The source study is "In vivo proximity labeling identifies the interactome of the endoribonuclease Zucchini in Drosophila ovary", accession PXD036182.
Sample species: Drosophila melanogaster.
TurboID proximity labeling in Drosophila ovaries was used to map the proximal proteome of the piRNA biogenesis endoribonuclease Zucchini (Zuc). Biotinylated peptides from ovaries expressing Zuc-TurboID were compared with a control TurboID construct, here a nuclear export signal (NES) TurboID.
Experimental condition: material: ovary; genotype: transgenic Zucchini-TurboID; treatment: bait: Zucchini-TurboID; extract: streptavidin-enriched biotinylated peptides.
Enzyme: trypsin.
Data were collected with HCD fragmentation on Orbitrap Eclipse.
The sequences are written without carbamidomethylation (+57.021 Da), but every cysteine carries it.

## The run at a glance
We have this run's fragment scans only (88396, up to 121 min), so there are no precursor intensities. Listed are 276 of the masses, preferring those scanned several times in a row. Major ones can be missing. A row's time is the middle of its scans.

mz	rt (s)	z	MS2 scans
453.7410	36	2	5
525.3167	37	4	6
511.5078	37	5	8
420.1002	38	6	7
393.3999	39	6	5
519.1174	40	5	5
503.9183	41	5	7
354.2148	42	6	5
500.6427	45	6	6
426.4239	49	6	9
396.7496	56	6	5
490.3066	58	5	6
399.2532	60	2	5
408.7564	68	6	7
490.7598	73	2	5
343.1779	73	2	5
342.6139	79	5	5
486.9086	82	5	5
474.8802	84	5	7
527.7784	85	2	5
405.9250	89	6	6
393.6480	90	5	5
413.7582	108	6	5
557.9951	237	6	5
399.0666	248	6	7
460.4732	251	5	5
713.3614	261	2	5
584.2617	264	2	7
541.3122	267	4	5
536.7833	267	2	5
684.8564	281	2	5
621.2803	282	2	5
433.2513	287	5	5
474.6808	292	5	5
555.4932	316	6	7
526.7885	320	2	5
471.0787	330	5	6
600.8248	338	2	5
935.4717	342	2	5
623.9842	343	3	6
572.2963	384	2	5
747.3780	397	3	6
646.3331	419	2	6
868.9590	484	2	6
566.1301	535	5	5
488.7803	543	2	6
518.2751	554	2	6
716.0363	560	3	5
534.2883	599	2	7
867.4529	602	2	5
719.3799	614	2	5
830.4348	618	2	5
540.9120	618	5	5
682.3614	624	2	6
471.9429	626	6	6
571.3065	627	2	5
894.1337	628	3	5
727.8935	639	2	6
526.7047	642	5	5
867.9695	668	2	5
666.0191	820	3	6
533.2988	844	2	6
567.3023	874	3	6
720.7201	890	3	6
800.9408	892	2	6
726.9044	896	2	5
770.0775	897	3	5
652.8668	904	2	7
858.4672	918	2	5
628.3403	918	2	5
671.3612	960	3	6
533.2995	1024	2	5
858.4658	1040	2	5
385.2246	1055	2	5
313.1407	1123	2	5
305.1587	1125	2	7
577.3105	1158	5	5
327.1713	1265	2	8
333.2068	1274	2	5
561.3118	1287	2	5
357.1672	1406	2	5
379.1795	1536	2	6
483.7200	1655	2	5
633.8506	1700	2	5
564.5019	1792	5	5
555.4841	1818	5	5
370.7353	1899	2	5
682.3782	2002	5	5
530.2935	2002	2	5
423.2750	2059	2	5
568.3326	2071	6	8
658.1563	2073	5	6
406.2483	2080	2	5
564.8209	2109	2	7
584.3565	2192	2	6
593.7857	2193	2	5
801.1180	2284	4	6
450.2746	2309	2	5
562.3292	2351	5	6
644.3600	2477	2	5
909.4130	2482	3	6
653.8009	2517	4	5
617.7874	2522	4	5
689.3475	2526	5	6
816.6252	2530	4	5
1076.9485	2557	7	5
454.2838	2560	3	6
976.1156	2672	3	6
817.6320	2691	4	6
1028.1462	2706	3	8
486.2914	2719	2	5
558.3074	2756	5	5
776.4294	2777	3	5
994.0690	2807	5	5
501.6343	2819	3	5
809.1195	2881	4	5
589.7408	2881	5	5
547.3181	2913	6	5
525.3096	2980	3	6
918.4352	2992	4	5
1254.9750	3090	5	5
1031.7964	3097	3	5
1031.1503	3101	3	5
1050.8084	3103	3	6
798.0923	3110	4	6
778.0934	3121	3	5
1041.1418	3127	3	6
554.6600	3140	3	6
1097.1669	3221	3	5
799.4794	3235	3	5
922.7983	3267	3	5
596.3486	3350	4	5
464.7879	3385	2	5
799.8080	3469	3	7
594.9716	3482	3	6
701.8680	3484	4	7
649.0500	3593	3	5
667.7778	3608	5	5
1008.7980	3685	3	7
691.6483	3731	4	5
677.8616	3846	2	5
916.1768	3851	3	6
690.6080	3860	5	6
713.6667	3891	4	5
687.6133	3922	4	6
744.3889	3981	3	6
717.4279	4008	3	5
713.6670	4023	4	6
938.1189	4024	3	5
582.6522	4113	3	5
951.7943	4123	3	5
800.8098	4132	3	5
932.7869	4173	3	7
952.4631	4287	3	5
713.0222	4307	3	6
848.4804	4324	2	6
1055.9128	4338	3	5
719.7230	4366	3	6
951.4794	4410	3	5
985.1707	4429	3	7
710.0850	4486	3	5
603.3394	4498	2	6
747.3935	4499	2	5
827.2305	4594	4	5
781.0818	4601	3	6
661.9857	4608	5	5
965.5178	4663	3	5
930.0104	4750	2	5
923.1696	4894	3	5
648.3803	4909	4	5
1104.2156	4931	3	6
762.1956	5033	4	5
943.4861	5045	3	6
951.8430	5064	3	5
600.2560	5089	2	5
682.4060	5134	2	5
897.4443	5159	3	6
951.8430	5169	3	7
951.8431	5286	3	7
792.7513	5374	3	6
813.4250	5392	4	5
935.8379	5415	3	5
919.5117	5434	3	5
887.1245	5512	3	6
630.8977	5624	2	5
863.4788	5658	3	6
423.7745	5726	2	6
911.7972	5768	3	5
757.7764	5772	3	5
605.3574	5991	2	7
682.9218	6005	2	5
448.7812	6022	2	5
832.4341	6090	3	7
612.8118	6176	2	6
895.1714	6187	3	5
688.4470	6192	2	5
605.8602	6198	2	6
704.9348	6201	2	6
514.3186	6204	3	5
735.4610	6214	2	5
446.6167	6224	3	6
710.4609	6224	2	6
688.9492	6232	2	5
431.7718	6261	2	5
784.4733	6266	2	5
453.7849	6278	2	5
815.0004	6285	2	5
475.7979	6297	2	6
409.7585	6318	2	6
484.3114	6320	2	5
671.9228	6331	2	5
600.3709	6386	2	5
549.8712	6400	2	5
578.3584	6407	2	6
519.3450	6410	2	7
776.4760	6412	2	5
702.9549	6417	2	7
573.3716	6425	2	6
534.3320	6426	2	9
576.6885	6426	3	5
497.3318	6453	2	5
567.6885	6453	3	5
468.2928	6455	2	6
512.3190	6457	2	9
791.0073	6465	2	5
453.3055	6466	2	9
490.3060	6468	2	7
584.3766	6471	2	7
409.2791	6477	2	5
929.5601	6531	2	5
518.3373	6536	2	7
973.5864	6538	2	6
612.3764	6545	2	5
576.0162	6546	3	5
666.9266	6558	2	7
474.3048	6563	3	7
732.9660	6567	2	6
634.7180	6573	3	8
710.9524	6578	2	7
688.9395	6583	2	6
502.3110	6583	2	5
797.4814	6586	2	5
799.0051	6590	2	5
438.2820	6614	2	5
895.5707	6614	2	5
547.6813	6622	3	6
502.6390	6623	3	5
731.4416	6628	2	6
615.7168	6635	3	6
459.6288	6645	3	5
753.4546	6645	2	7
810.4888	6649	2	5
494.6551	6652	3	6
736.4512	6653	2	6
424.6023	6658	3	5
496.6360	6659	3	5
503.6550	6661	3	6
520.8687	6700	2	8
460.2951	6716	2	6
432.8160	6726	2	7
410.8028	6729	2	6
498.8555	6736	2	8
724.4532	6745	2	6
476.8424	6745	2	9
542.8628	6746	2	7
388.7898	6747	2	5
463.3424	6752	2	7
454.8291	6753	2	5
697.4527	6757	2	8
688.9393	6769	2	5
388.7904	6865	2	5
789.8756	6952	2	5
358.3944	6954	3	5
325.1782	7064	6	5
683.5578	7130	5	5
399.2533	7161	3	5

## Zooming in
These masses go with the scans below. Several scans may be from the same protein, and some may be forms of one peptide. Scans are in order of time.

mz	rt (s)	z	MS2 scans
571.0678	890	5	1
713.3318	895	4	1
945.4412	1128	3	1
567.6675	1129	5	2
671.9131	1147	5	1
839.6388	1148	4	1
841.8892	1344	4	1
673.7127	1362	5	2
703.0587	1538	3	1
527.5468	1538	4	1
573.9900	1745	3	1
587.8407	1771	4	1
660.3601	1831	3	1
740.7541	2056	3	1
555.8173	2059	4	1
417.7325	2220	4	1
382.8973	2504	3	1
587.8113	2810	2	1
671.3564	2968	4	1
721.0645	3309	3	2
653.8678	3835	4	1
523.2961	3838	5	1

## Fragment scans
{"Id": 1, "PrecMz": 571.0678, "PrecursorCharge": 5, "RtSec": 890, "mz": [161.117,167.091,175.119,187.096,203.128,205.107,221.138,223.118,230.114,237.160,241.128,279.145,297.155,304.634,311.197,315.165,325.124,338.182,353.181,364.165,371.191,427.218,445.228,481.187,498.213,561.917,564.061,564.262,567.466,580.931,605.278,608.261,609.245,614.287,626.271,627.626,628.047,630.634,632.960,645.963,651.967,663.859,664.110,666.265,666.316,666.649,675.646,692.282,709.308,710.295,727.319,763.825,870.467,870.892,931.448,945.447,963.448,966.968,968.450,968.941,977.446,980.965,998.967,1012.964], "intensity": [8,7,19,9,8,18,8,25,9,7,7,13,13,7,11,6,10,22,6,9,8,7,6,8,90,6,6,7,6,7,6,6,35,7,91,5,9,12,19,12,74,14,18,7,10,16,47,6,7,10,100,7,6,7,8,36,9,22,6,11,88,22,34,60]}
Ion assignments: 175.119 y1, 230.114 int TQ, 315.165 int TVGG, 338.182 y2, 364.165 y5 2+, 481.187 y3-NH3, 498.213 y3, 567.466 parent-NH3 5+, 580.931 b14 3+, 608.261 y4-H2O, 609.245 y4-NH3, 626.271 y4, 632.960 b16 3+, 651.967 b17 3+, 675.646 b18 3+, 709.308 y5-H2O, 710.295 y5-NH3, 727.319 y5, 763.825 b12 2+, 870.892 b14 2+, 968.450 b17-H2O 2+, 968.941 b17-NH3 2+, 977.446 b17 2+, 1012.964 b18 2+
Peptide candidates:
#1 SGTHNM(ox)YREYRDLTVGGAVTQCYR selected as M+1 (good)
Source protein: Large ribosomal subunit protein eL20 (RpL18A, P41093)

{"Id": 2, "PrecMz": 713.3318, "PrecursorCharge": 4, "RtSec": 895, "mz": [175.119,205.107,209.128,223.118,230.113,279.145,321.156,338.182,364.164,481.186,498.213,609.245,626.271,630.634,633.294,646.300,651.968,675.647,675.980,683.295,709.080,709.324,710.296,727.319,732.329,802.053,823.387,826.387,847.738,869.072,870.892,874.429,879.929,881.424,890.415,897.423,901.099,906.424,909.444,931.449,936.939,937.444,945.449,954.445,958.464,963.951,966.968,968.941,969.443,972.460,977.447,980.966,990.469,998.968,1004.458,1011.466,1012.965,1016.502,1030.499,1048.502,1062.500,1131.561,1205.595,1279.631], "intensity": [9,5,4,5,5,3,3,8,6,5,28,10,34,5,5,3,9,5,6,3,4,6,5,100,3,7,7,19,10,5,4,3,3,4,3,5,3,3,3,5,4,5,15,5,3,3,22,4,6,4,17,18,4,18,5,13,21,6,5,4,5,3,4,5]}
Ion assignments: 175.119 y1, 230.113 int TQ, 321.156 y2-NH3, 338.182 y2, 364.164 y5 2+, 481.186 y3-NH3, 498.213 y3, 609.245 y4-NH3, 626.271 y4, 651.968 b17 3+, 675.647 b18 3+, 675.980 b18 3+ isotope, 709.080 parent-NH3 4+, 710.296 y5-NH3, 727.319 y5, 823.387 y20 3+, 826.387 y6, 869.072 y21 3+, 870.892 b14 2+, 879.929 y15 2+, 897.423 y7, 954.445 y8, 968.941 b17-NH3 2+, 969.443 b17-NH3 2+ isotope, 977.447 b17 2+, 1004.458 b18-NH3 2+, 1011.466 y9, 1012.965 b18 2+, 1062.500 b19 2+
Peptide candidates:
#1 SGTHNM(ox)YREYRDLTVGGAVTQCYR (firm)
Source protein: Large ribosomal subunit protein eL20 (RpL18A, P41093)

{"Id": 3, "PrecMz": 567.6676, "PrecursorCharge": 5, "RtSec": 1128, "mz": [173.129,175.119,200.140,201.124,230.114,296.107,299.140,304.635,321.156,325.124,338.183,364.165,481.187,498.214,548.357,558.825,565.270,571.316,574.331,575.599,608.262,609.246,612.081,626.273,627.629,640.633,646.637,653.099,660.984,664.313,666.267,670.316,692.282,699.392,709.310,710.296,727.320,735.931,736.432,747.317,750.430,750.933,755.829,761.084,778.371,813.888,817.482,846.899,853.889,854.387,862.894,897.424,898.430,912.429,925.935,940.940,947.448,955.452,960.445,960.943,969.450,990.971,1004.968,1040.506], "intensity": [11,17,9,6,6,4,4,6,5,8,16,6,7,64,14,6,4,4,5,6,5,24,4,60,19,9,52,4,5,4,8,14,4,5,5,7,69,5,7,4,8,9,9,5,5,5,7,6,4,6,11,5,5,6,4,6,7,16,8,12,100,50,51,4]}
Relative to scan 2, this peptide measures about 16.00 Da lighter. Shared peaks include scan 2's y1, y2, y3, y4, y5, y5 2+ and y7. Moved by the same mass, divided by the ion's charge: that scan's b14 2+ to 862.894, b17 2+ to 969.450, b17 3+ to 646.637, b18 2+ to 1004.968, b18 3+ to 670.316.
Ion assignments: 173.129 int TV-CO, 175.119 y1, 201.124 int TV, 230.114 int TQ, 321.156 y2-NH3, 338.183 y2, 364.165 y5 2+, 481.187 y3-NH3, 498.214 y3, 575.599 b14 3+, 608.262 y4-H2O, 609.246 y4-NH3, 626.273 y4, 627.629 b16 3+, 646.637 b17 3+, 670.316 b18 3+, 709.310 y5-H2O, 710.296 y5-NH3, 727.320 y5, 747.317 b12-NH3 2+, 755.829 b12 2+, 853.889 b14-H2O 2+, 854.387 b14-NH3 2+, 862.894 b14 2+, 897.424 y7, 898.430 y7 isotope, 912.429 b15 2+, 940.940 b16 2+, 960.445 b17-H2O 2+, 960.943 b17-NH3 2+, 969.450 b17 2+, 1004.968 b18 2+
Peptide candidates:
#1 SGTHNMYREYRDLTVGGAVTQCYR (good)
Source protein: Large ribosomal subunit protein eL20 (RpL18A, P41093)

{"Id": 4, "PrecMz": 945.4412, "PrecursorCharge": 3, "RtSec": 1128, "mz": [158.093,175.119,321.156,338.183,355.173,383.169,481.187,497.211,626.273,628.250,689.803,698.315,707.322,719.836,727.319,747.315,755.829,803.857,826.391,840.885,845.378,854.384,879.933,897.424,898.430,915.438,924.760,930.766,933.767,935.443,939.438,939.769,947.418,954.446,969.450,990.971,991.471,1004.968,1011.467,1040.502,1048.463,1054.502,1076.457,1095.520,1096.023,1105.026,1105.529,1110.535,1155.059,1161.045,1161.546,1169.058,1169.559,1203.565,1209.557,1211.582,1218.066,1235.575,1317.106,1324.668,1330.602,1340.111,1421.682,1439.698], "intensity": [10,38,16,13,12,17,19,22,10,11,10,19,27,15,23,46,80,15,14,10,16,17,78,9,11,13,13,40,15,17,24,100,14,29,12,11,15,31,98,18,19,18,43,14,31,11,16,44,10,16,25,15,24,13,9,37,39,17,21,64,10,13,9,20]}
Same neutral mass as scan 3, in a different charge state and at about the same time. Recurring here: that scan's b12 2+, b17 2+, b18 2+, y1, y2, y4, y5 and y7.
Ion assignments: 158.093 y1-NH3, 175.119 y1, 321.156 y2-NH3, 338.183 y2, 355.173 a4, 383.169 b4, 481.187 y3-NH3, 497.211 b5, 626.273 y4, 628.250 b6, 689.803 b11-NH3 2+, 698.315 b11 2+, 727.319 y5, 747.315 b12-NH3 2+, 755.829 b12 2+, 803.857 b13-NH3 2+, 826.391 y6, 854.384 b14-NH3 2+, 879.933 y15 2+, 897.424 y7, 935.443 y16-H2O 2+, 939.438 parent-H2O 3+, 939.769 parent-NH3 3+, 947.418 b8, 954.446 y8, 969.450 b17 2+, 1004.968 b18 2+, 1011.467 y9, 1048.463 a9, 1054.502 b19 2+, 1076.457 b9, 1095.520 y18-NH3 2+, 1096.023 b20-H2O 2+, 1105.026 b20 2+, 1105.529 b20 2+ isotope, 1110.535 y10, 1161.045 y19-NH3 2+, 1161.546 y19-NH3 2+ isotope, 1169.058 b21 2+, 1169.559 y19 2+, 1211.582 y11, 1218.066 y20-NH3 2+, 1324.668 y12, 1330.602 b23 2+, 1421.682 y13-H2O, 1439.698 y13
Peptide candidates:
#1 SGTHNMYREYRDLTVGGAVTQCYR (firm)
Source protein: Large ribosomal subunit protein eL20 (RpL18A, P41093)

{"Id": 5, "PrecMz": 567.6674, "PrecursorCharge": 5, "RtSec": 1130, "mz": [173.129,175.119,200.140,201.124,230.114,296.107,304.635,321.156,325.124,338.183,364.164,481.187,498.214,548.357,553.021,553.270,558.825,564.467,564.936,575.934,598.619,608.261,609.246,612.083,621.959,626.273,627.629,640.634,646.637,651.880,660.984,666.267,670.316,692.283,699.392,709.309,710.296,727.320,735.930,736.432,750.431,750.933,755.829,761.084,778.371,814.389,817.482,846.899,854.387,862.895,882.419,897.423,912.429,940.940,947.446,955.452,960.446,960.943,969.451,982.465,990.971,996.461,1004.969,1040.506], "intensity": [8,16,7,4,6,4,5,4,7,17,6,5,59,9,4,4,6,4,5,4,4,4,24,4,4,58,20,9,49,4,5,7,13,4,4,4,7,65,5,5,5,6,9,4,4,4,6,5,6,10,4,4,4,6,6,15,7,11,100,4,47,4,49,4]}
The same precursor as scan 3 and at about the same time. Shared peaks include scan 3's b18 3+, y1, y2, y3, y4, y5, y5 2+ and y7.
Ion assignments: 173.129 int TV-CO, 175.119 y1, 201.124 int TV, 230.114 int TQ, 321.156 y2-NH3, 338.183 y2, 364.164 y5 2+, 481.187 y3-NH3, 498.214 y3, 608.261 y4-H2O, 609.246 y4-NH3, 626.273 y4, 627.629 b16 3+, 646.637 b17 3+, 670.316 b18 3+, 709.309 y5-H2O, 710.296 y5-NH3, 727.320 y5, 755.829 b12 2+, 854.387 b14-NH3 2+, 862.895 b14 2+, 897.423 y7, 912.429 b15 2+, 940.940 b16 2+, 960.446 b17-H2O 2+, 960.943 b17-NH3 2+, 969.451 b17 2+, 996.461 b18-NH3 2+, 1004.969 b18 2+
Peptide candidates:
#1 SGTHNMYREYRDLTVGGAVTQCYR (good)
Source protein: Large ribosomal subunit protein eL20 (RpL18A, P41093)

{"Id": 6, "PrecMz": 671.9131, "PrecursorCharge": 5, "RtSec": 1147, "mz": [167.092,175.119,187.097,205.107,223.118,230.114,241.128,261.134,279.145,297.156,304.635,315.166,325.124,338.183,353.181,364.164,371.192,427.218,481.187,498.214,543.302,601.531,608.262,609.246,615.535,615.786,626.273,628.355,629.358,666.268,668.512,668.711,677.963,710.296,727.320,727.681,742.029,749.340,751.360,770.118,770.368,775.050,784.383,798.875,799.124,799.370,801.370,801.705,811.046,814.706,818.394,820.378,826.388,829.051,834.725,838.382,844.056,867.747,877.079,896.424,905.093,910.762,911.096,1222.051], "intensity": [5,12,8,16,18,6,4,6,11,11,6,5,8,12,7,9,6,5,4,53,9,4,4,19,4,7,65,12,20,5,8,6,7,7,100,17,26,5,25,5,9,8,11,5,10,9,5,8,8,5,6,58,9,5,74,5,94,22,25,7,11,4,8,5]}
Against scan 4, the neutral mass is about 521.23 Da heavier. Recurring here: scan 4's y1, y2, y4, y5 and y6.
Ion assignments: 175.119 y1, 230.114 int TQ, 315.166 int TVGG, 338.183 y2, 364.164 y5 2+, 481.187 y3-NH3, 498.214 y3, 608.262 y4-H2O, 609.246 y4-NH3, 626.273 y4, 668.512 parent-NH3 5+, 668.711 parent-NH3 5+ isotope, 677.963 b16 3+, 710.296 y5-NH3, 727.320 y5, 749.340 b18 3+, 801.370 b20 3+, 801.705 b20 3+ isotope, 820.378 b21 3+, 826.388 y6, 844.056 b22 3+, 877.079 b23 3+, 910.762 b24 3+, 911.096 b24 3+ isotope
Peptide candidates:
#1 YDSRSGTHNMYREYRDLTVGGAVTQCYR (good)
Source protein: Large ribosomal subunit protein eL20 (RpL18A, P41093)

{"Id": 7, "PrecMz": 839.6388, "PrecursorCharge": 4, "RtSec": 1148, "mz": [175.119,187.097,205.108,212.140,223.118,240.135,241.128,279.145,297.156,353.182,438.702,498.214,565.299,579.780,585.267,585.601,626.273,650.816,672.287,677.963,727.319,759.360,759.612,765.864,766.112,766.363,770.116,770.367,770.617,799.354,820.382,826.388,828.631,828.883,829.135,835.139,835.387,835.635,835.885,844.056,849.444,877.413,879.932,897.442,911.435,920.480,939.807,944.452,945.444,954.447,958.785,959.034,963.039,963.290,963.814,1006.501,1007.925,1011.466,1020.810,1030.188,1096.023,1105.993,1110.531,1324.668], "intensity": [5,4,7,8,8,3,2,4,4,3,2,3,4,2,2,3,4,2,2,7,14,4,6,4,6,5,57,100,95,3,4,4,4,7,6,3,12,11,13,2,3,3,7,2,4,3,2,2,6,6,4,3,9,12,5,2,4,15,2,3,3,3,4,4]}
The same neutral mass as scan 6, in a different charge state and at about the same time. The peaks in common include that scan's b16 3+, b21 3+, b22 3+, y1, y3, y4, y5 and y6.
Ion assignments: 175.119 y1, 498.214 y3, 626.273 y4, 677.963 b16 3+, 727.319 y5, 770.116 y26 4+, 770.367 y26 4+ isotope, 770.617 y26 4+ 2nd isotope, 799.354 b13 2+, 820.382 b21 3+, 826.388 y6, 835.139 parent-H2O 4+, 835.387 parent-NH3 4+, 835.635 parent-NH3 4+ isotope, 835.885 parent-NH3 4+ 2nd isotope, 844.056 b22 3+, 879.932 y15 2+, 944.452 y16 2+, 945.444 y24 3+, 954.447 y8, 1007.925 b16-NH3 2+, 1011.466 y9, 1110.531 y10, 1324.668 y12
Peptide candidates:
#1 YDSRSGTHNMYREYRDLTVGGAVTQCYR (good)
Source protein: Large ribosomal subunit protein eL20 (RpL18A, P41093)

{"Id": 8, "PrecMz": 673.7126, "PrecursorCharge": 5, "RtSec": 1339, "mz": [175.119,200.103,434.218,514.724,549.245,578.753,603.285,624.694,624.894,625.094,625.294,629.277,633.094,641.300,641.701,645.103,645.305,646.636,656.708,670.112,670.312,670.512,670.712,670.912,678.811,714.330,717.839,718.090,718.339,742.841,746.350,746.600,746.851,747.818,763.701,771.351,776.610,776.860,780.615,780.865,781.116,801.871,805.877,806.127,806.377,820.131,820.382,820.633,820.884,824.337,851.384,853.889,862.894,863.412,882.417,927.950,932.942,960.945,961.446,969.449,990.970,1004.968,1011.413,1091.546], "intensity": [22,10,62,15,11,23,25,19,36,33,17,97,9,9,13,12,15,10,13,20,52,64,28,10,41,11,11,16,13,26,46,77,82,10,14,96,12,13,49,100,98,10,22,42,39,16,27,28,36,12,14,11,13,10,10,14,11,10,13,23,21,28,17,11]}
Against scan 4, the neutral mass is about 530.22 Da heavier. Shared peaks include scan 4's b17 2+, b18 2+ and y1.
Ion assignments: 175.119 y1, 434.218 y4, 514.724 y8 2+, 549.245 y5, 578.753 y9 2+, 624.694 y26 5+, 624.894 y26 5+ isotope, 625.094 y26 5+ 2nd isotope, 625.294 y26 5+ 3rd isotope, 629.277 y10 2+, 646.636 b17 3+, 670.112 parent-H2O 5+, 670.312 b18 3+, 678.811 y11 2+, 714.330 y12 2+, 742.841 y13 2+, 763.701 y20 3+, 771.351 y14 2+, 820.884 y15 2+, 851.384 y7-NH3, 853.889 b14-H2O 2+, 862.894 b14 2+, 927.950 y17 2+, 960.945 b17-NH3 2+, 961.446 b17-NH3 2+ isotope, 969.449 b17 2+, 1004.968 b18 2+, 1011.413 y8-NH3
Peptide candidates:
#1 SGTHNMYREYRDLTVGGAVTQCYRDMGAR (good)
Source protein: Large ribosomal subunit protein eL20 (RpL18A, P41093)

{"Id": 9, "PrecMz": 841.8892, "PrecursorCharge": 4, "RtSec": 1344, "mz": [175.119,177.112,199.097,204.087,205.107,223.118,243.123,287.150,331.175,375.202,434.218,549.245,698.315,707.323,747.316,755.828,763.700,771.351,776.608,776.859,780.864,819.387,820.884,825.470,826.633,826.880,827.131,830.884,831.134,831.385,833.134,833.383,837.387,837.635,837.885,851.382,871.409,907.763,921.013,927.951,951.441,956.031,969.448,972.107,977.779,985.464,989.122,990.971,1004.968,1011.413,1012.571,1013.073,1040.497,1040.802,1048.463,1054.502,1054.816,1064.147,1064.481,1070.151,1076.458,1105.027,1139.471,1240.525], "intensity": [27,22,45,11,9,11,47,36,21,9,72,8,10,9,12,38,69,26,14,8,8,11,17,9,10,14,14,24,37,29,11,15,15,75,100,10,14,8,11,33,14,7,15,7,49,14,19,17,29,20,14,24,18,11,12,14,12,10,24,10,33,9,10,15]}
Same neutral mass as scan 8, in a different charge state and at about the same time. Shared peaks include that scan's b18 2+, y1, y4, y5, y14 2+, y15 2+, y17 2+ and y20 3+.
Ion assignments: 175.119 y1, 434.218 y4, 549.245 y5, 698.315 b11 2+, 747.316 b12-NH3 2+, 755.828 b12 2+, 763.700 y20 3+, 771.351 y14 2+, 820.884 y15 2+, 837.387 parent-H2O 4+, 837.635 parent-NH3 4+, 837.885 parent-NH3 4+ isotope, 851.382 y7-NH3, 871.409 y16 2+, 927.951 y17 2+, 969.448 b17 2+, 977.779 b25 3+, 985.464 y18 2+, 1004.968 b18 2+, 1011.413 y8-NH3, 1048.463 a9, 1054.502 b19 2+, 1064.147 b28 3+, 1064.481 b28 3+ isotope, 1076.458 b9, 1105.027 b20 2+, 1139.471 y9-NH3, 1240.525 y10-NH3
Peptide candidates:
#1 SGTHNMYREYRDLTVGGAVTQCYRDMGAR (firm)
Source protein: Large ribosomal subunit protein eL20 (RpL18A, P41093)

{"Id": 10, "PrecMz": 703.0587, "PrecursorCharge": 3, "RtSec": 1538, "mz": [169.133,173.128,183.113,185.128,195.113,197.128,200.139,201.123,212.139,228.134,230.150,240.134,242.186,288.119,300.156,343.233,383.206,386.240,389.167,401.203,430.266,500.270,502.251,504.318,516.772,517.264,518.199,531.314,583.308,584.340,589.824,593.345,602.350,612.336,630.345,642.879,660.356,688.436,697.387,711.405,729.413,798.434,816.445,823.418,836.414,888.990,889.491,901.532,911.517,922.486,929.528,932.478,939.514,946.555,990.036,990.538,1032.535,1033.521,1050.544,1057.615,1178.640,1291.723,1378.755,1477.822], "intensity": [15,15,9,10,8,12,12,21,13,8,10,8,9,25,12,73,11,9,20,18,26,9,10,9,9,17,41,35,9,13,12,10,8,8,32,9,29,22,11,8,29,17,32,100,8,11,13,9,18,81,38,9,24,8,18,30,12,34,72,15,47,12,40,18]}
Ion assignments: 169.133 int PV-CO, 173.128 int SI-CO, 183.113 int SI-H2O, 197.128 int PV, 200.139 int QV-CO, 201.123 int SI, 212.139 b2-H2O, 228.134 int QV, 230.150 b2, 242.186 int IK, 288.119 int TGE, 300.156 int GEI, 343.233 y3, 389.167 int TTGE, 401.203 int TGEI, 430.266 y4, 516.772 y9-H2O 2+, 517.264 b5, 531.314 y5, 584.340 b11-H2O 2+, 589.824 y10 2+, 593.345 b11 2+, 602.350 a6, 612.336 b6-H2O, 630.345 b6, 642.879 b12 2+, 660.356 y6, 697.387 parent-NH3 3+, 711.405 b7-H2O, 729.413 b7, 798.434 b8-H2O, 816.445 b8, 823.418 y7, 888.990 y16 2+, 889.491 y16 2+ isotope, 901.532 a9, 911.517 b9-H2O, 922.486 y8, 929.528 b9, 939.514 y17 2+, 990.036 y18 2+, 990.538 y18 2+ isotope, 1032.535 y9-H2O, 1033.521 y9-NH3, 1050.544 y9, 1057.615 b10, 1178.640 y10, 1291.723 y11, 1378.755 y12, 1477.822 y13
Peptide candidates:
#1 KTTGEIVSIKQVYETSPVK (firm)
Source protein: Large ribosomal subunit protein eL20 (RpL18A, P41093)

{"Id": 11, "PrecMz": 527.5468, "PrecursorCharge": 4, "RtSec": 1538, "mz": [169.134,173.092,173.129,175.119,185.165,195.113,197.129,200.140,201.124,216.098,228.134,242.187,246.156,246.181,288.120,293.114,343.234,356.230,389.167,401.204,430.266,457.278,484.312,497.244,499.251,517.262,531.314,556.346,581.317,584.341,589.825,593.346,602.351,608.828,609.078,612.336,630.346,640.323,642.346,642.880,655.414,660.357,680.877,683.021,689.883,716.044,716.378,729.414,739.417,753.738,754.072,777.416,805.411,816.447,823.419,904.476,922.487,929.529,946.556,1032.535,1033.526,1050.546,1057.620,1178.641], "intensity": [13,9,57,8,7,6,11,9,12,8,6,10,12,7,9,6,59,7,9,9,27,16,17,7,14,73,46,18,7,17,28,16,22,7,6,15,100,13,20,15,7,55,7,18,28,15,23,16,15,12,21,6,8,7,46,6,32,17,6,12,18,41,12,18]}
The same neutral mass as scan 10, at another charge and at about the same time. Shared peaks include scan 10's y4, y5, y6, y7, y8, y9, y10 and y10 2+.
Ion assignments: 169.134 int PV-CO, 173.129 int SI-CO, 197.129 int PV, 200.140 int QV-CO, 201.124 int SI, 228.134 int QV, 242.187 int IK, 246.181 y2, 288.120 int TGE, 293.114 int YE, 343.234 y3, 356.230 int KQV, 389.167 int TTGE, 401.204 int TGEI, 430.266 y4, 457.278 int SIKQ, 499.251 b5-H2O, 517.262 b5, 531.314 y5, 581.317 y10-NH3 2+, 584.341 b11-H2O 2+, 589.825 y10 2+, 593.346 b11 2+, 602.351 a6, 612.336 b6-H2O, 630.346 b6, 642.346 y6-H2O, 642.880 b12 2+, 660.357 y6, 680.877 y12-H2O 2+, 689.883 y12 2+, 729.414 b7, 739.417 y13 2+, 805.411 y7-H2O, 816.447 b8, 823.419 y7, 904.476 y8-H2O, 922.487 y8, 929.529 b9, 1032.535 y9-H2O, 1033.526 y9-NH3, 1050.546 y9, 1057.620 b10, 1178.641 y10
Peptide candidates:
#1 KTTGEIVSIKQVYETSPVK (firm)
Source protein: Large ribosomal subunit protein eL20 (RpL18A, P41093)

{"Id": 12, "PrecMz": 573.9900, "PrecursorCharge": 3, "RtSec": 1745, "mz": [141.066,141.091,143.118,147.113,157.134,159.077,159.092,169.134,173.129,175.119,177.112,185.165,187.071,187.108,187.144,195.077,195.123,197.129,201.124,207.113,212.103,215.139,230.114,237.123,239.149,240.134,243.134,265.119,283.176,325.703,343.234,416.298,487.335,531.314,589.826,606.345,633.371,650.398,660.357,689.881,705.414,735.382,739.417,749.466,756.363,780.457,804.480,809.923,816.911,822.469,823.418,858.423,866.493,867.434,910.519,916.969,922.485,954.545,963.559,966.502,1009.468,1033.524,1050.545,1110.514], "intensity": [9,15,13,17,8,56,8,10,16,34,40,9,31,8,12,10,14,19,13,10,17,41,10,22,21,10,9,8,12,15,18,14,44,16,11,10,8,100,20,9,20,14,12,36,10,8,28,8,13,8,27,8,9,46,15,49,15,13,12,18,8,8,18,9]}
Compared with scan 10, this peptide measures about 387.21 Da lighter. The peaks in common include scan 10's y3, y5, y6, y7, y8, y9 and y10 2+. Shifted by that mass: that scan's b6 to 243.134 (b2 here).
Ion assignments: 147.113 y1, 215.139 a2, 243.134 b2, 343.234 y3, 531.314 y5, 589.826 y10 2+, 660.357 y6, 689.881 y12 2+, 739.417 y13 2+, 780.457 b7-H2O, 823.418 y7, 922.485 y8, 1033.524 y9-NH3, 1050.545 y9
Peptide candidates:
#1 EIVSIKQVYETSPVK (firm)
Source protein: Large ribosomal subunit protein eL20 (RpL18A, P41093)

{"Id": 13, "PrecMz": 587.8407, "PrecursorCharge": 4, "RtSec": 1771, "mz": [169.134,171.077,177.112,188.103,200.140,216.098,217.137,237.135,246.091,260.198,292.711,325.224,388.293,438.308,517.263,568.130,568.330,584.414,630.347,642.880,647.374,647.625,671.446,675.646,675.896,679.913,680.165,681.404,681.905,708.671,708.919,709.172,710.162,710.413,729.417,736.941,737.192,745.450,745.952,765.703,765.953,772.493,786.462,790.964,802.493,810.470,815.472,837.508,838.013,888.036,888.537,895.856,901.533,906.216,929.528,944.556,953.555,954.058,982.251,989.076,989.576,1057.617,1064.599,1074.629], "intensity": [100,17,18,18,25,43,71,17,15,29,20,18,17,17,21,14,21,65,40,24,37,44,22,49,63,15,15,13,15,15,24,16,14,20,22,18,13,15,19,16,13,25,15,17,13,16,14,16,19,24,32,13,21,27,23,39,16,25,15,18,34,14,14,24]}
Compared with scan 11, this peptide measures about 241.18 Da heavier. The peaks in common include scan 11's b5, b6, b7, b9, b10 and b12 2+. Shifted by that mass: scan 11's y3 to 584.414 (y5 here), y4 to 671.446 (y6 here), y5 to 772.493 (y7 here), y6 to 901.533 (y8 here), y7 to 1064.599 (y9 here).
Ion assignments: 260.198 y2, 292.711 y5 2+, 325.224 int PVK, 388.293 y3, 438.308 int PVKI, 517.263 b5, 584.414 y5, 630.347 b6, 642.880 b12 2+, 671.446 y6, 710.413 y12 2+, 729.417 b7, 772.493 y7, 810.470 y14 2+, 901.533 y8, 929.528 b9, 1057.617 b10, 1064.599 y9
Peptide candidates:
#1 KTTGEIVSIKQVYETSPVKIK (firm)
Source protein: Large ribosomal subunit protein eL20 (RpL18A, P41093)

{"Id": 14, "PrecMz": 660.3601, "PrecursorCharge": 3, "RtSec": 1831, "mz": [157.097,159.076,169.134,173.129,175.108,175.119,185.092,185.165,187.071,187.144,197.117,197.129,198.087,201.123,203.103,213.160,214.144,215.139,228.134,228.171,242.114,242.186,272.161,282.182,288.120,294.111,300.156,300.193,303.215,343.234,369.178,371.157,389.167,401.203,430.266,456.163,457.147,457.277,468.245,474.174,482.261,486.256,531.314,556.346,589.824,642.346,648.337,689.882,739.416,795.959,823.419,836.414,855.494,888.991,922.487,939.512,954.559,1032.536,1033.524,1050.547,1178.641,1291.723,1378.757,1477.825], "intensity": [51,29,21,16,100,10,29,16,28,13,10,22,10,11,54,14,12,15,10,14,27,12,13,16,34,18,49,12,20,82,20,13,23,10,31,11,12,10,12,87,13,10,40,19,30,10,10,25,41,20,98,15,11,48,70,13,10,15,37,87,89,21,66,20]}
Relative to scan 10, this peptide measures about 128.10 Da lighter. Recurring here: that scan's y9, y10, y10 2+, y11, y12, y13, y16 2+ and y17 2+. Shifted by that mass: scan 10's b5 to 389.167 (b4 here).
Ion assignments: 159.076 int TG, 169.134 int PV-CO, 173.129 int SI-CO, 175.108 a2, 185.092 b2-H2O, 185.165 int IV-CO, 187.071 int GE, 197.129 int PV, 201.123 int SI, 203.103 b2, 213.160 int IV, 228.134 int QV, 228.171 y2-H2O, 242.114 b3-H2O, 242.186 int IK, 282.182 int IVS-H2O, 288.120 int TGE, 300.156 int GEI, 300.193 int IVS, 343.234 y3, 371.157 b4-H2O, 389.167 b4, 401.203 int TGEI, 430.266 y4, 457.277 int SIKQ, 531.314 y5, 589.824 y10 2+, 642.346 y6-H2O, 689.882 y12 2+, 739.416 y13 2+, 795.959 y14 2+, 823.419 y7, 888.991 y16 2+, 922.487 y8, 939.512 y17 2+, 1032.536 y9-H2O, 1033.524 y9-NH3, 1050.547 y9, 1178.641 y10, 1291.723 y11, 1378.757 y12, 1477.825 y13
Peptide candidates:
#1 TTGEIVSIKQVYETSPVK (firm)
Source protein: Large ribosomal subunit protein eL20 (RpL18A, P41093)

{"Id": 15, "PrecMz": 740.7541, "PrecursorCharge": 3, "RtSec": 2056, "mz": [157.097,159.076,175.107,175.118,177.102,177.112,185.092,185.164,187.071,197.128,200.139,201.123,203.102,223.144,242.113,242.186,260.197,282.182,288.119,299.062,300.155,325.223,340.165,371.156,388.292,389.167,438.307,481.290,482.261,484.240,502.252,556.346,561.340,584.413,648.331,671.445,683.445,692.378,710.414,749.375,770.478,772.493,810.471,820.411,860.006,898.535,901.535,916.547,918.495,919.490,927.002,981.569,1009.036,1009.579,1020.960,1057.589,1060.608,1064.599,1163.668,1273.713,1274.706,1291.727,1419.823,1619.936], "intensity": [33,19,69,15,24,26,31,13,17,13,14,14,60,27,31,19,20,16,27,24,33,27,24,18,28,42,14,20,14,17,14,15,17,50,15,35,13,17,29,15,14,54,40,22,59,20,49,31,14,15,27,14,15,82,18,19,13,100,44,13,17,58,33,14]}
Against scan 13, this peptide measures about 128.09 Da lighter. Shared peaks include scan 13's y3, y5, y6, y7, y8, y9, y12 2+ and y14 2+. Shifted by that mass: scan 13's b5 to 389.167 (b4 here), b6 to 502.252 (b5 here).
Ion assignments: 159.076 int TG, 175.107 a2, 185.092 b2-H2O, 187.071 int GE, 197.128 int PV, 201.123 int SI, 203.102 b2, 242.113 b3-H2O, 242.186 y2-H2O, 260.197 y2, 288.119 int TGE, 300.155 int GEI, 325.223 int PVK, 371.156 b4-H2O, 388.292 y3, 389.167 b4, 438.307 int PVKI, 484.240 b5-H2O, 502.252 b5, 584.413 y5, 671.445 y6, 710.414 y12 2+, 772.493 y7, 810.471 y14 2+, 860.006 y15 2+, 901.535 y8, 916.547 y16 2+, 1009.579 y18 2+, 1057.589 b10, 1064.599 y9, 1163.668 y10, 1273.713 y11-H2O, 1274.706 y11-NH3, 1291.727 y11, 1419.823 y12, 1619.936 y14
Peptide candidates:
#1 TTGEIVSIKQVYETSPVKIK (firm)
Source protein: Large ribosomal subunit protein eL20 (RpL18A, P41093)

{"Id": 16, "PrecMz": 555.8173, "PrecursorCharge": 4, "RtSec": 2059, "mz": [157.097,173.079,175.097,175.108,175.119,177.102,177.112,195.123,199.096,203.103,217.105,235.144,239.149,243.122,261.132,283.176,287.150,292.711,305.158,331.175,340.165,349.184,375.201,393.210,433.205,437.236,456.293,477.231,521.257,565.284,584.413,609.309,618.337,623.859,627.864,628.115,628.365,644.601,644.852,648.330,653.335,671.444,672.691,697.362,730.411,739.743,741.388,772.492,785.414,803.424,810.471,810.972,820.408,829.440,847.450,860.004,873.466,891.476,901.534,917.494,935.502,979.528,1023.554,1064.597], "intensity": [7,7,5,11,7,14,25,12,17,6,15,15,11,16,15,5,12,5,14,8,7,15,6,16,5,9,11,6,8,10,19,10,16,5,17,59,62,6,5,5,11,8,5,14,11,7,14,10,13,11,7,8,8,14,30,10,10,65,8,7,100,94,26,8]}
Same neutral mass as scan 15, at another charge and at about the same time. The peaks in common include scan 15's b2, y5, y6, y7, y8, y9, y14 2+ and y15 2+.
Ion assignments: 175.108 a2, 203.103 b2, 292.711 y5 2+, 584.413 y5, 671.444 y6, 772.492 y7, 810.471 y14 2+, 810.972 y14 2+ isotope, 860.004 y15 2+, 901.534 y8, 1064.597 y9
Peptide candidates:
#1 TTGEIVSIKQVYETSPVKIK (good)
Source protein: Large ribosomal subunit protein eL20 (RpL18A, P41093)

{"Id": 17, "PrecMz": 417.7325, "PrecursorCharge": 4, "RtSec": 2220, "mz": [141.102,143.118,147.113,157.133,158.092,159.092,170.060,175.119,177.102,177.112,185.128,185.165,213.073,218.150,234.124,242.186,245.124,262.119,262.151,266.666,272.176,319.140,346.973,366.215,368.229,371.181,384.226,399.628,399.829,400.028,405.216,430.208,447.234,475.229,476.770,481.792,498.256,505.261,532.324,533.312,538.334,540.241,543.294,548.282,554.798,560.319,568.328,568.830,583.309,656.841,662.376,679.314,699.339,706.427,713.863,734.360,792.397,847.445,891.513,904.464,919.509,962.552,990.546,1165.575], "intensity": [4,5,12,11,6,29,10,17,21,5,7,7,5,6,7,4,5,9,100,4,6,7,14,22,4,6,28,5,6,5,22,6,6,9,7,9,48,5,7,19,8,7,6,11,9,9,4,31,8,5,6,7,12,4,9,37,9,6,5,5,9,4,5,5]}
Ion assignments: 158.092 y1-NH3, 159.092 immonium W, 175.119 y1, 234.124 int NF-CO, 242.186 b2, 245.124 y2-NH3, 262.119 int NF, 262.151 y2, 319.140 int NFG, 405.216 y6 2+, 447.234 int KNFG, 498.256 y7 2+, 532.324 a5, 540.241 y4, 543.294 b5-NH3, 548.282 int LRYD, 554.798 y8 2+, 560.319 b5, 583.309 y9 2+, 656.841 y10 2+, 679.314 y5-NH3, 713.863 y11 2+, 792.397 y6-NH3
Peptide candidates:
#1 IKNFGIWLRYDSR (firm)
Source protein: Large ribosomal subunit protein eL20 (RpL18A, P41093)

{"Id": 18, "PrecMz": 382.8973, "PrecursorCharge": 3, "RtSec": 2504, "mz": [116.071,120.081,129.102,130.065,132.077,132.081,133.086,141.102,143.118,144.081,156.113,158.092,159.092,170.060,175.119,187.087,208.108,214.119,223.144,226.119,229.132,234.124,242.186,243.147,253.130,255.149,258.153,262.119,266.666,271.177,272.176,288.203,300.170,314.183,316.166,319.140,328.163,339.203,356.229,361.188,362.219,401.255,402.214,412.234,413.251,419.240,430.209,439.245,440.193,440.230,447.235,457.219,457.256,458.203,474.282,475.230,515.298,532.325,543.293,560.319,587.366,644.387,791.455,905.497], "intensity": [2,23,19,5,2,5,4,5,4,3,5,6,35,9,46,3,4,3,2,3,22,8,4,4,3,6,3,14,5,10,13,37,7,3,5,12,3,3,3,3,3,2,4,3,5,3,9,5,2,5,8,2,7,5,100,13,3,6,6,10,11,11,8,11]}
Against scan 17, the neutral mass is about 521.23 Da lighter. Recurring here: that scan's b2, b5 and y1.
Ion assignments: 120.081 immonium F, 158.092 y1-NH3, 159.092 immonium W, 175.119 y1, 229.132 y3-NH3 2+, 234.124 int NF-CO, 242.186 b2, 243.147 b4-H2O 2+, 262.119 int NF, 271.177 y2-NH3, 272.176 int IW-CO, 288.203 y2, 300.170 int IW, 314.183 y5-NH3 2+, 319.140 int NFG, 339.203 b3-NH3, 356.229 b3, 447.235 int KNFG, 457.256 y3-NH3, 474.282 y3, 532.325 a5, 543.293 b5-NH3, 560.319 b5, 587.366 y4, 644.387 y5, 791.455 y6, 905.497 y7
Peptide candidates:
#1 IKNFGIWLR (firm)
Source protein: Large ribosomal subunit protein eL20 (RpL18A, P41093)

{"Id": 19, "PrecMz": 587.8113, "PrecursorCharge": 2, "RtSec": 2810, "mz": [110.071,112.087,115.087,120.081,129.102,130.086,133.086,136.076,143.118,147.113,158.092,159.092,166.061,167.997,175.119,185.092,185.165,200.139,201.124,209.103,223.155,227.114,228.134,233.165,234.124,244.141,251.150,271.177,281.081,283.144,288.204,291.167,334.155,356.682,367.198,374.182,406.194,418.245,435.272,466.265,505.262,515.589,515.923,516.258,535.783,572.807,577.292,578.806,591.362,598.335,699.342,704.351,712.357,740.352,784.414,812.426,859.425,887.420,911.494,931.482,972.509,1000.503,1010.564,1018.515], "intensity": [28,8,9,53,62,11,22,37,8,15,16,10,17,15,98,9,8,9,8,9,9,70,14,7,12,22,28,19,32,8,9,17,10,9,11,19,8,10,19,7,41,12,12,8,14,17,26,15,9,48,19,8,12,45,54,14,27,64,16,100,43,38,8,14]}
Ion assignments: 112.087 immonium R-NH3, 120.081 immonium F, 136.076 immonium Y, 158.092 y1-NH3, 159.092 immonium W, 175.119 y1, 227.114 b2-NH3, 244.141 b2, 271.177 y2-NH3, 288.204 y2, 334.155 int FW, 374.182 b3-NH3, 418.245 y3-NH3, 435.272 y3, 535.783 y7-NH3 2+, 577.292 b4, 578.806 parent-H2O 2+, 598.335 y4, 712.357 a5, 740.352 b5, 784.414 y5, 859.425 a6, 887.420 b6, 931.482 y6, 972.509 a7, 1000.503 b7
Peptide candidates:
#1 SRFWYFLR (firm)
Source protein: Large ribosomal subunit protein eL20 (RpL18A, P41093)

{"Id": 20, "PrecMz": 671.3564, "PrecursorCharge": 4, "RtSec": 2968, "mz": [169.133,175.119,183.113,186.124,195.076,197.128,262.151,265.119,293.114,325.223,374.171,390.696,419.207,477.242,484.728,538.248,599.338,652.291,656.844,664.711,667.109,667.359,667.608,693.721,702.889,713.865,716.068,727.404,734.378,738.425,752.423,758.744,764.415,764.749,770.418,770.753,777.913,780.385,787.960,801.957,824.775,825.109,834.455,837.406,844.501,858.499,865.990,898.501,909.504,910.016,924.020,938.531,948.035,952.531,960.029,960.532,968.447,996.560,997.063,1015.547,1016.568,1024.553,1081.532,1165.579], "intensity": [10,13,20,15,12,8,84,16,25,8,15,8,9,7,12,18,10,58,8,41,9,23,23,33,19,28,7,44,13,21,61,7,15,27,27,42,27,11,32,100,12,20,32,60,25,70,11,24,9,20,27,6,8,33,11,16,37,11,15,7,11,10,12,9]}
Against scan 17, the neutral mass is about 1014.50 Da heavier. Shared peaks include that scan's y1, y2, y10 2+ and y11 2+.
Ion assignments: 175.119 y1, 183.113 a2, 262.151 y2, 325.223 int PVK, 374.171 b3, 599.338 y14 3+, 656.844 y10 2+, 664.711 y16 3+, 693.721 y17 3+, 713.865 y11 2+, 727.404 y18 3+, 770.418 y19 3+, 770.753 y19 3+ isotope, 777.913 y12 2+, 824.775 y20 3+, 825.109 y20 3+ isotope, 834.455 y13 2+, 898.501 y14 2+, 948.035 y15 2+, 996.560 y16 2+, 997.063 y16 2+ isotope
Peptide candidates:
#1 (pyro)-QVYETSPVKIKNFGIWLRYDSR (firm)
Source protein: Large ribosomal subunit protein eL20 (RpL18A, P41093)

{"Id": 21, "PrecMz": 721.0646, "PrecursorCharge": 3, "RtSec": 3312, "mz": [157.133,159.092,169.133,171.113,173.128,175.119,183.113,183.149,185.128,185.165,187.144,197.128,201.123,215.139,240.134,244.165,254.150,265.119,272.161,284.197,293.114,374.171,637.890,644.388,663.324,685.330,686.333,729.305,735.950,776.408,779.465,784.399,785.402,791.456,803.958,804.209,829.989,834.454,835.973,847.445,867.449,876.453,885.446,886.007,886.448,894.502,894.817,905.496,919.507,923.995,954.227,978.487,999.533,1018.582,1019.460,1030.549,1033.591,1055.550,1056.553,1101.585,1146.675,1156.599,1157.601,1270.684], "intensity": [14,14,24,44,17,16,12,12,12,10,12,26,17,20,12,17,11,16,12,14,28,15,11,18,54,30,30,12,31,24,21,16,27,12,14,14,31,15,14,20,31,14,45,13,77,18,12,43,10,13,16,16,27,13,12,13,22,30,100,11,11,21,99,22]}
Against scan 20, the neutral mass is about 521.22 Da lighter. The peaks in common include that scan's b3 and y1. Moved by the same mass, divided by the ion's charge: that scan's y14 2+ to 637.890 (y10 2+ here), y16 2+ to 735.950 (y12 2+ here).
Ion assignments: 159.092 immonium W, 175.119 y1, 183.113 a2, 374.171 b3, 637.890 y10 2+, 644.388 y5, 735.950 y12 2+, 779.465 y13 2+, 791.456 y6, 829.989 y14 2+, 894.502 y15 2+, 905.496 y7, 1033.591 y8, 1146.675 y9
Peptide candidates:
#1 (pyro)-QVYETSPVKIKNFGIWLR (firm)
Source protein: Large ribosomal subunit protein eL20 (RpL18A, P41093)
Looks chimeric with: VALTGLTVAEYFR, charge 2, m/z 720.40; its peaks: 171.113 b2, 284.197 b3, 685.330 y5, 784.399 y6, 885.446 y7, 1055.550 y9, 1156.599 y10

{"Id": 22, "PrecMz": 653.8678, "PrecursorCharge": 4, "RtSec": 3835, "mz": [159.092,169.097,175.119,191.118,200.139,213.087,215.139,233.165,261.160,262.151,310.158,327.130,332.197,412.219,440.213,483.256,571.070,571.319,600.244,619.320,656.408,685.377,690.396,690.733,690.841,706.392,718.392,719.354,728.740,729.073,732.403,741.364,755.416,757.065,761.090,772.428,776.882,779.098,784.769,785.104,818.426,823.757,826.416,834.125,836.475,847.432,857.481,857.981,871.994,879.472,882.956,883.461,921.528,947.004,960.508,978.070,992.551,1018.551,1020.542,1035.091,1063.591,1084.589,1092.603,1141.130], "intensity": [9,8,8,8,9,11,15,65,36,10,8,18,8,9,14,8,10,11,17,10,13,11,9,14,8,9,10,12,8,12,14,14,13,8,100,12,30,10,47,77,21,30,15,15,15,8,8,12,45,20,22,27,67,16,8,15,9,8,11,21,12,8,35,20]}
Ion assignments: 159.092 immonium W, 169.097 int AP, 200.139 int AK, 213.087 int PD, 233.165 a2, 261.160 b2, 327.130 int PDN, 332.197 b3, 440.213 int PDNI, 571.070 y18 4+, 571.319 y18 4+ isotope, 690.396 y16 3+, 690.733 y16 3+ isotope, 728.740 y17 3+, 729.073 y17 3+ isotope, 761.090 y18 3+, 772.428 y11 2+, 784.769 y19 3+, 785.104 y19 3+ isotope, 836.475 y12 2+, 871.994 y13 2+, 921.528 y14 2+, 978.070 y15 2+, 1035.091 y16 2+, 1092.603 y17 2+, 1141.130 y18 2+
Peptide candidates:
#1 IFAPDNIVAKSRFWYFLRQLK (firm)
Source protein: Large ribosomal subunit protein eL20 (RpL18A, P41093)
Looks chimeric with: ELALFLWNTAK, charge 2, m/z 653.36; its peaks: 619.320 y5, 732.403 y6, 879.472 y7, 992.551 y8, 1063.591 y9

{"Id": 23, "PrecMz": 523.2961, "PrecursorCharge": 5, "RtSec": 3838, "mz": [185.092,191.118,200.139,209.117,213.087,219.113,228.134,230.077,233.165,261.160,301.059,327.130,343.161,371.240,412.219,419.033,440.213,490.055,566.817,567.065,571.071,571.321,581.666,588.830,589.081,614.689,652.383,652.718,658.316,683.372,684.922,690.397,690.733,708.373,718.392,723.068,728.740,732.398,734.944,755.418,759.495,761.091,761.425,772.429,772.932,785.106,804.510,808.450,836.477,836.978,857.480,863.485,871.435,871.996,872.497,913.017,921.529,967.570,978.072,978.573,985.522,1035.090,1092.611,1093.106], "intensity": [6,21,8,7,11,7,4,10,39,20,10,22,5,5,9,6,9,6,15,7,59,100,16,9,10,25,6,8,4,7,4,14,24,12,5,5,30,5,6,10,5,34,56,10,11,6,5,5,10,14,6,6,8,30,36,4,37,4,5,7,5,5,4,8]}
The same neutral mass as scan 22, at another charge and at about the same time. Shared peaks include that scan's y13 2+, y14 2+, y15 2+, y16 2+, y16 3+, y17 2+, y17 3+ and y18 3+.
Ion assignments: 233.165 a2, 261.160 b2, 327.130 int PDN, 343.161 int DNI, 440.213 int PDNI, 581.666 y13 3+, 614.689 y14 3+, 652.383 y15 3+, 652.718 y15 3+ isotope, 658.316 b6, 690.397 y16 3+, 690.733 y16 3+ isotope, 728.740 y17 3+, 761.091 y18 3+, 761.425 y18 3+ isotope, 772.429 y11 2+, 772.932 y11 2+ isotope, 804.510 y6, 836.477 y12 2+, 836.978 y12 2+ isotope, 863.485 y13-NH3 2+, 871.996 y13 2+, 872.497 y13 2+ isotope, 913.017 y14-NH3 2+, 921.529 y14 2+, 967.570 y7, 978.072 y15 2+, 978.573 y15 2+ isotope, 1035.090 y16 2+, 1092.611 y17 2+, 1093.106 y17 2+ isotope
Peptide candidates:
#1 IFAPDNIVAKSRFWYFLRQLK (firm)
Source protein: Large ribosomal subunit protein eL20 (RpL18A, P41093)

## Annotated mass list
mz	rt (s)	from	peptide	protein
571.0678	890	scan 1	SGTHNM(ox)YREYRDLTVGGAVTQCYR selected as M+1	RpL18A
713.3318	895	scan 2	SGTHNM(ox)YREYRDLTVGGAVTQCYR	RpL18A
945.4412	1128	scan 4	SGTHNMYREYRDLTVGGAVTQCYR	RpL18A
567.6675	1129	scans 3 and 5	SGTHNMYREYRDLTVGGAVTQCYR	RpL18A
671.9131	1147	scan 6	YDSRSGTHNMYREYRDLTVGGAVTQCYR	RpL18A
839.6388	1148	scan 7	YDSRSGTHNMYREYRDLTVGGAVTQCYR	RpL18A
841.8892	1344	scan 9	SGTHNMYREYRDLTVGGAVTQCYRDMGAR	RpL18A
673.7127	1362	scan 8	SGTHNMYREYRDLTVGGAVTQCYRDMGAR	RpL18A
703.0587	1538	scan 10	KTTGEIVSIKQVYETSPVK	RpL18A
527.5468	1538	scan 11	KTTGEIVSIKQVYETSPVK	RpL18A
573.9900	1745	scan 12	EIVSIKQVYETSPVK	RpL18A
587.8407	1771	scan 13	KTTGEIVSIKQVYETSPVKIK	RpL18A
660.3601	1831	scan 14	TTGEIVSIKQVYETSPVK	RpL18A
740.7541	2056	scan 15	TTGEIVSIKQVYETSPVKIK	RpL18A
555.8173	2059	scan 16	TTGEIVSIKQVYETSPVKIK	RpL18A
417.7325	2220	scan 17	IKNFGIWLRYDSR	RpL18A
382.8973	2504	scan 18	IKNFGIWLR	RpL18A
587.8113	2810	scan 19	SRFWYFLR	RpL18A
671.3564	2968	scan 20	(pyro)-QVYETSPVKIKNFGIWLRYDSR	RpL18A
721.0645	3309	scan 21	(pyro)-QVYETSPVKIKNFGIWLR	RpL18A
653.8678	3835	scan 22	IFAPDNIVAKSRFWYFLRQLK	RpL18A
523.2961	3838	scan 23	IFAPDNIVAKSRFWYFLRQLK	RpL18A

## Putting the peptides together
- Scans 1, 2, 3, 4, 5, 6, 7, 8, 9, 10, 11, 12, 13, 14, 15, 16, 17, 18, 19, 20, 21, 22 and 23: 14 peptides of Large ribosomal subunit protein eL20 (RpL18A, P41093). These scans cover residues 32-52 and 56-116 of its 177 residues.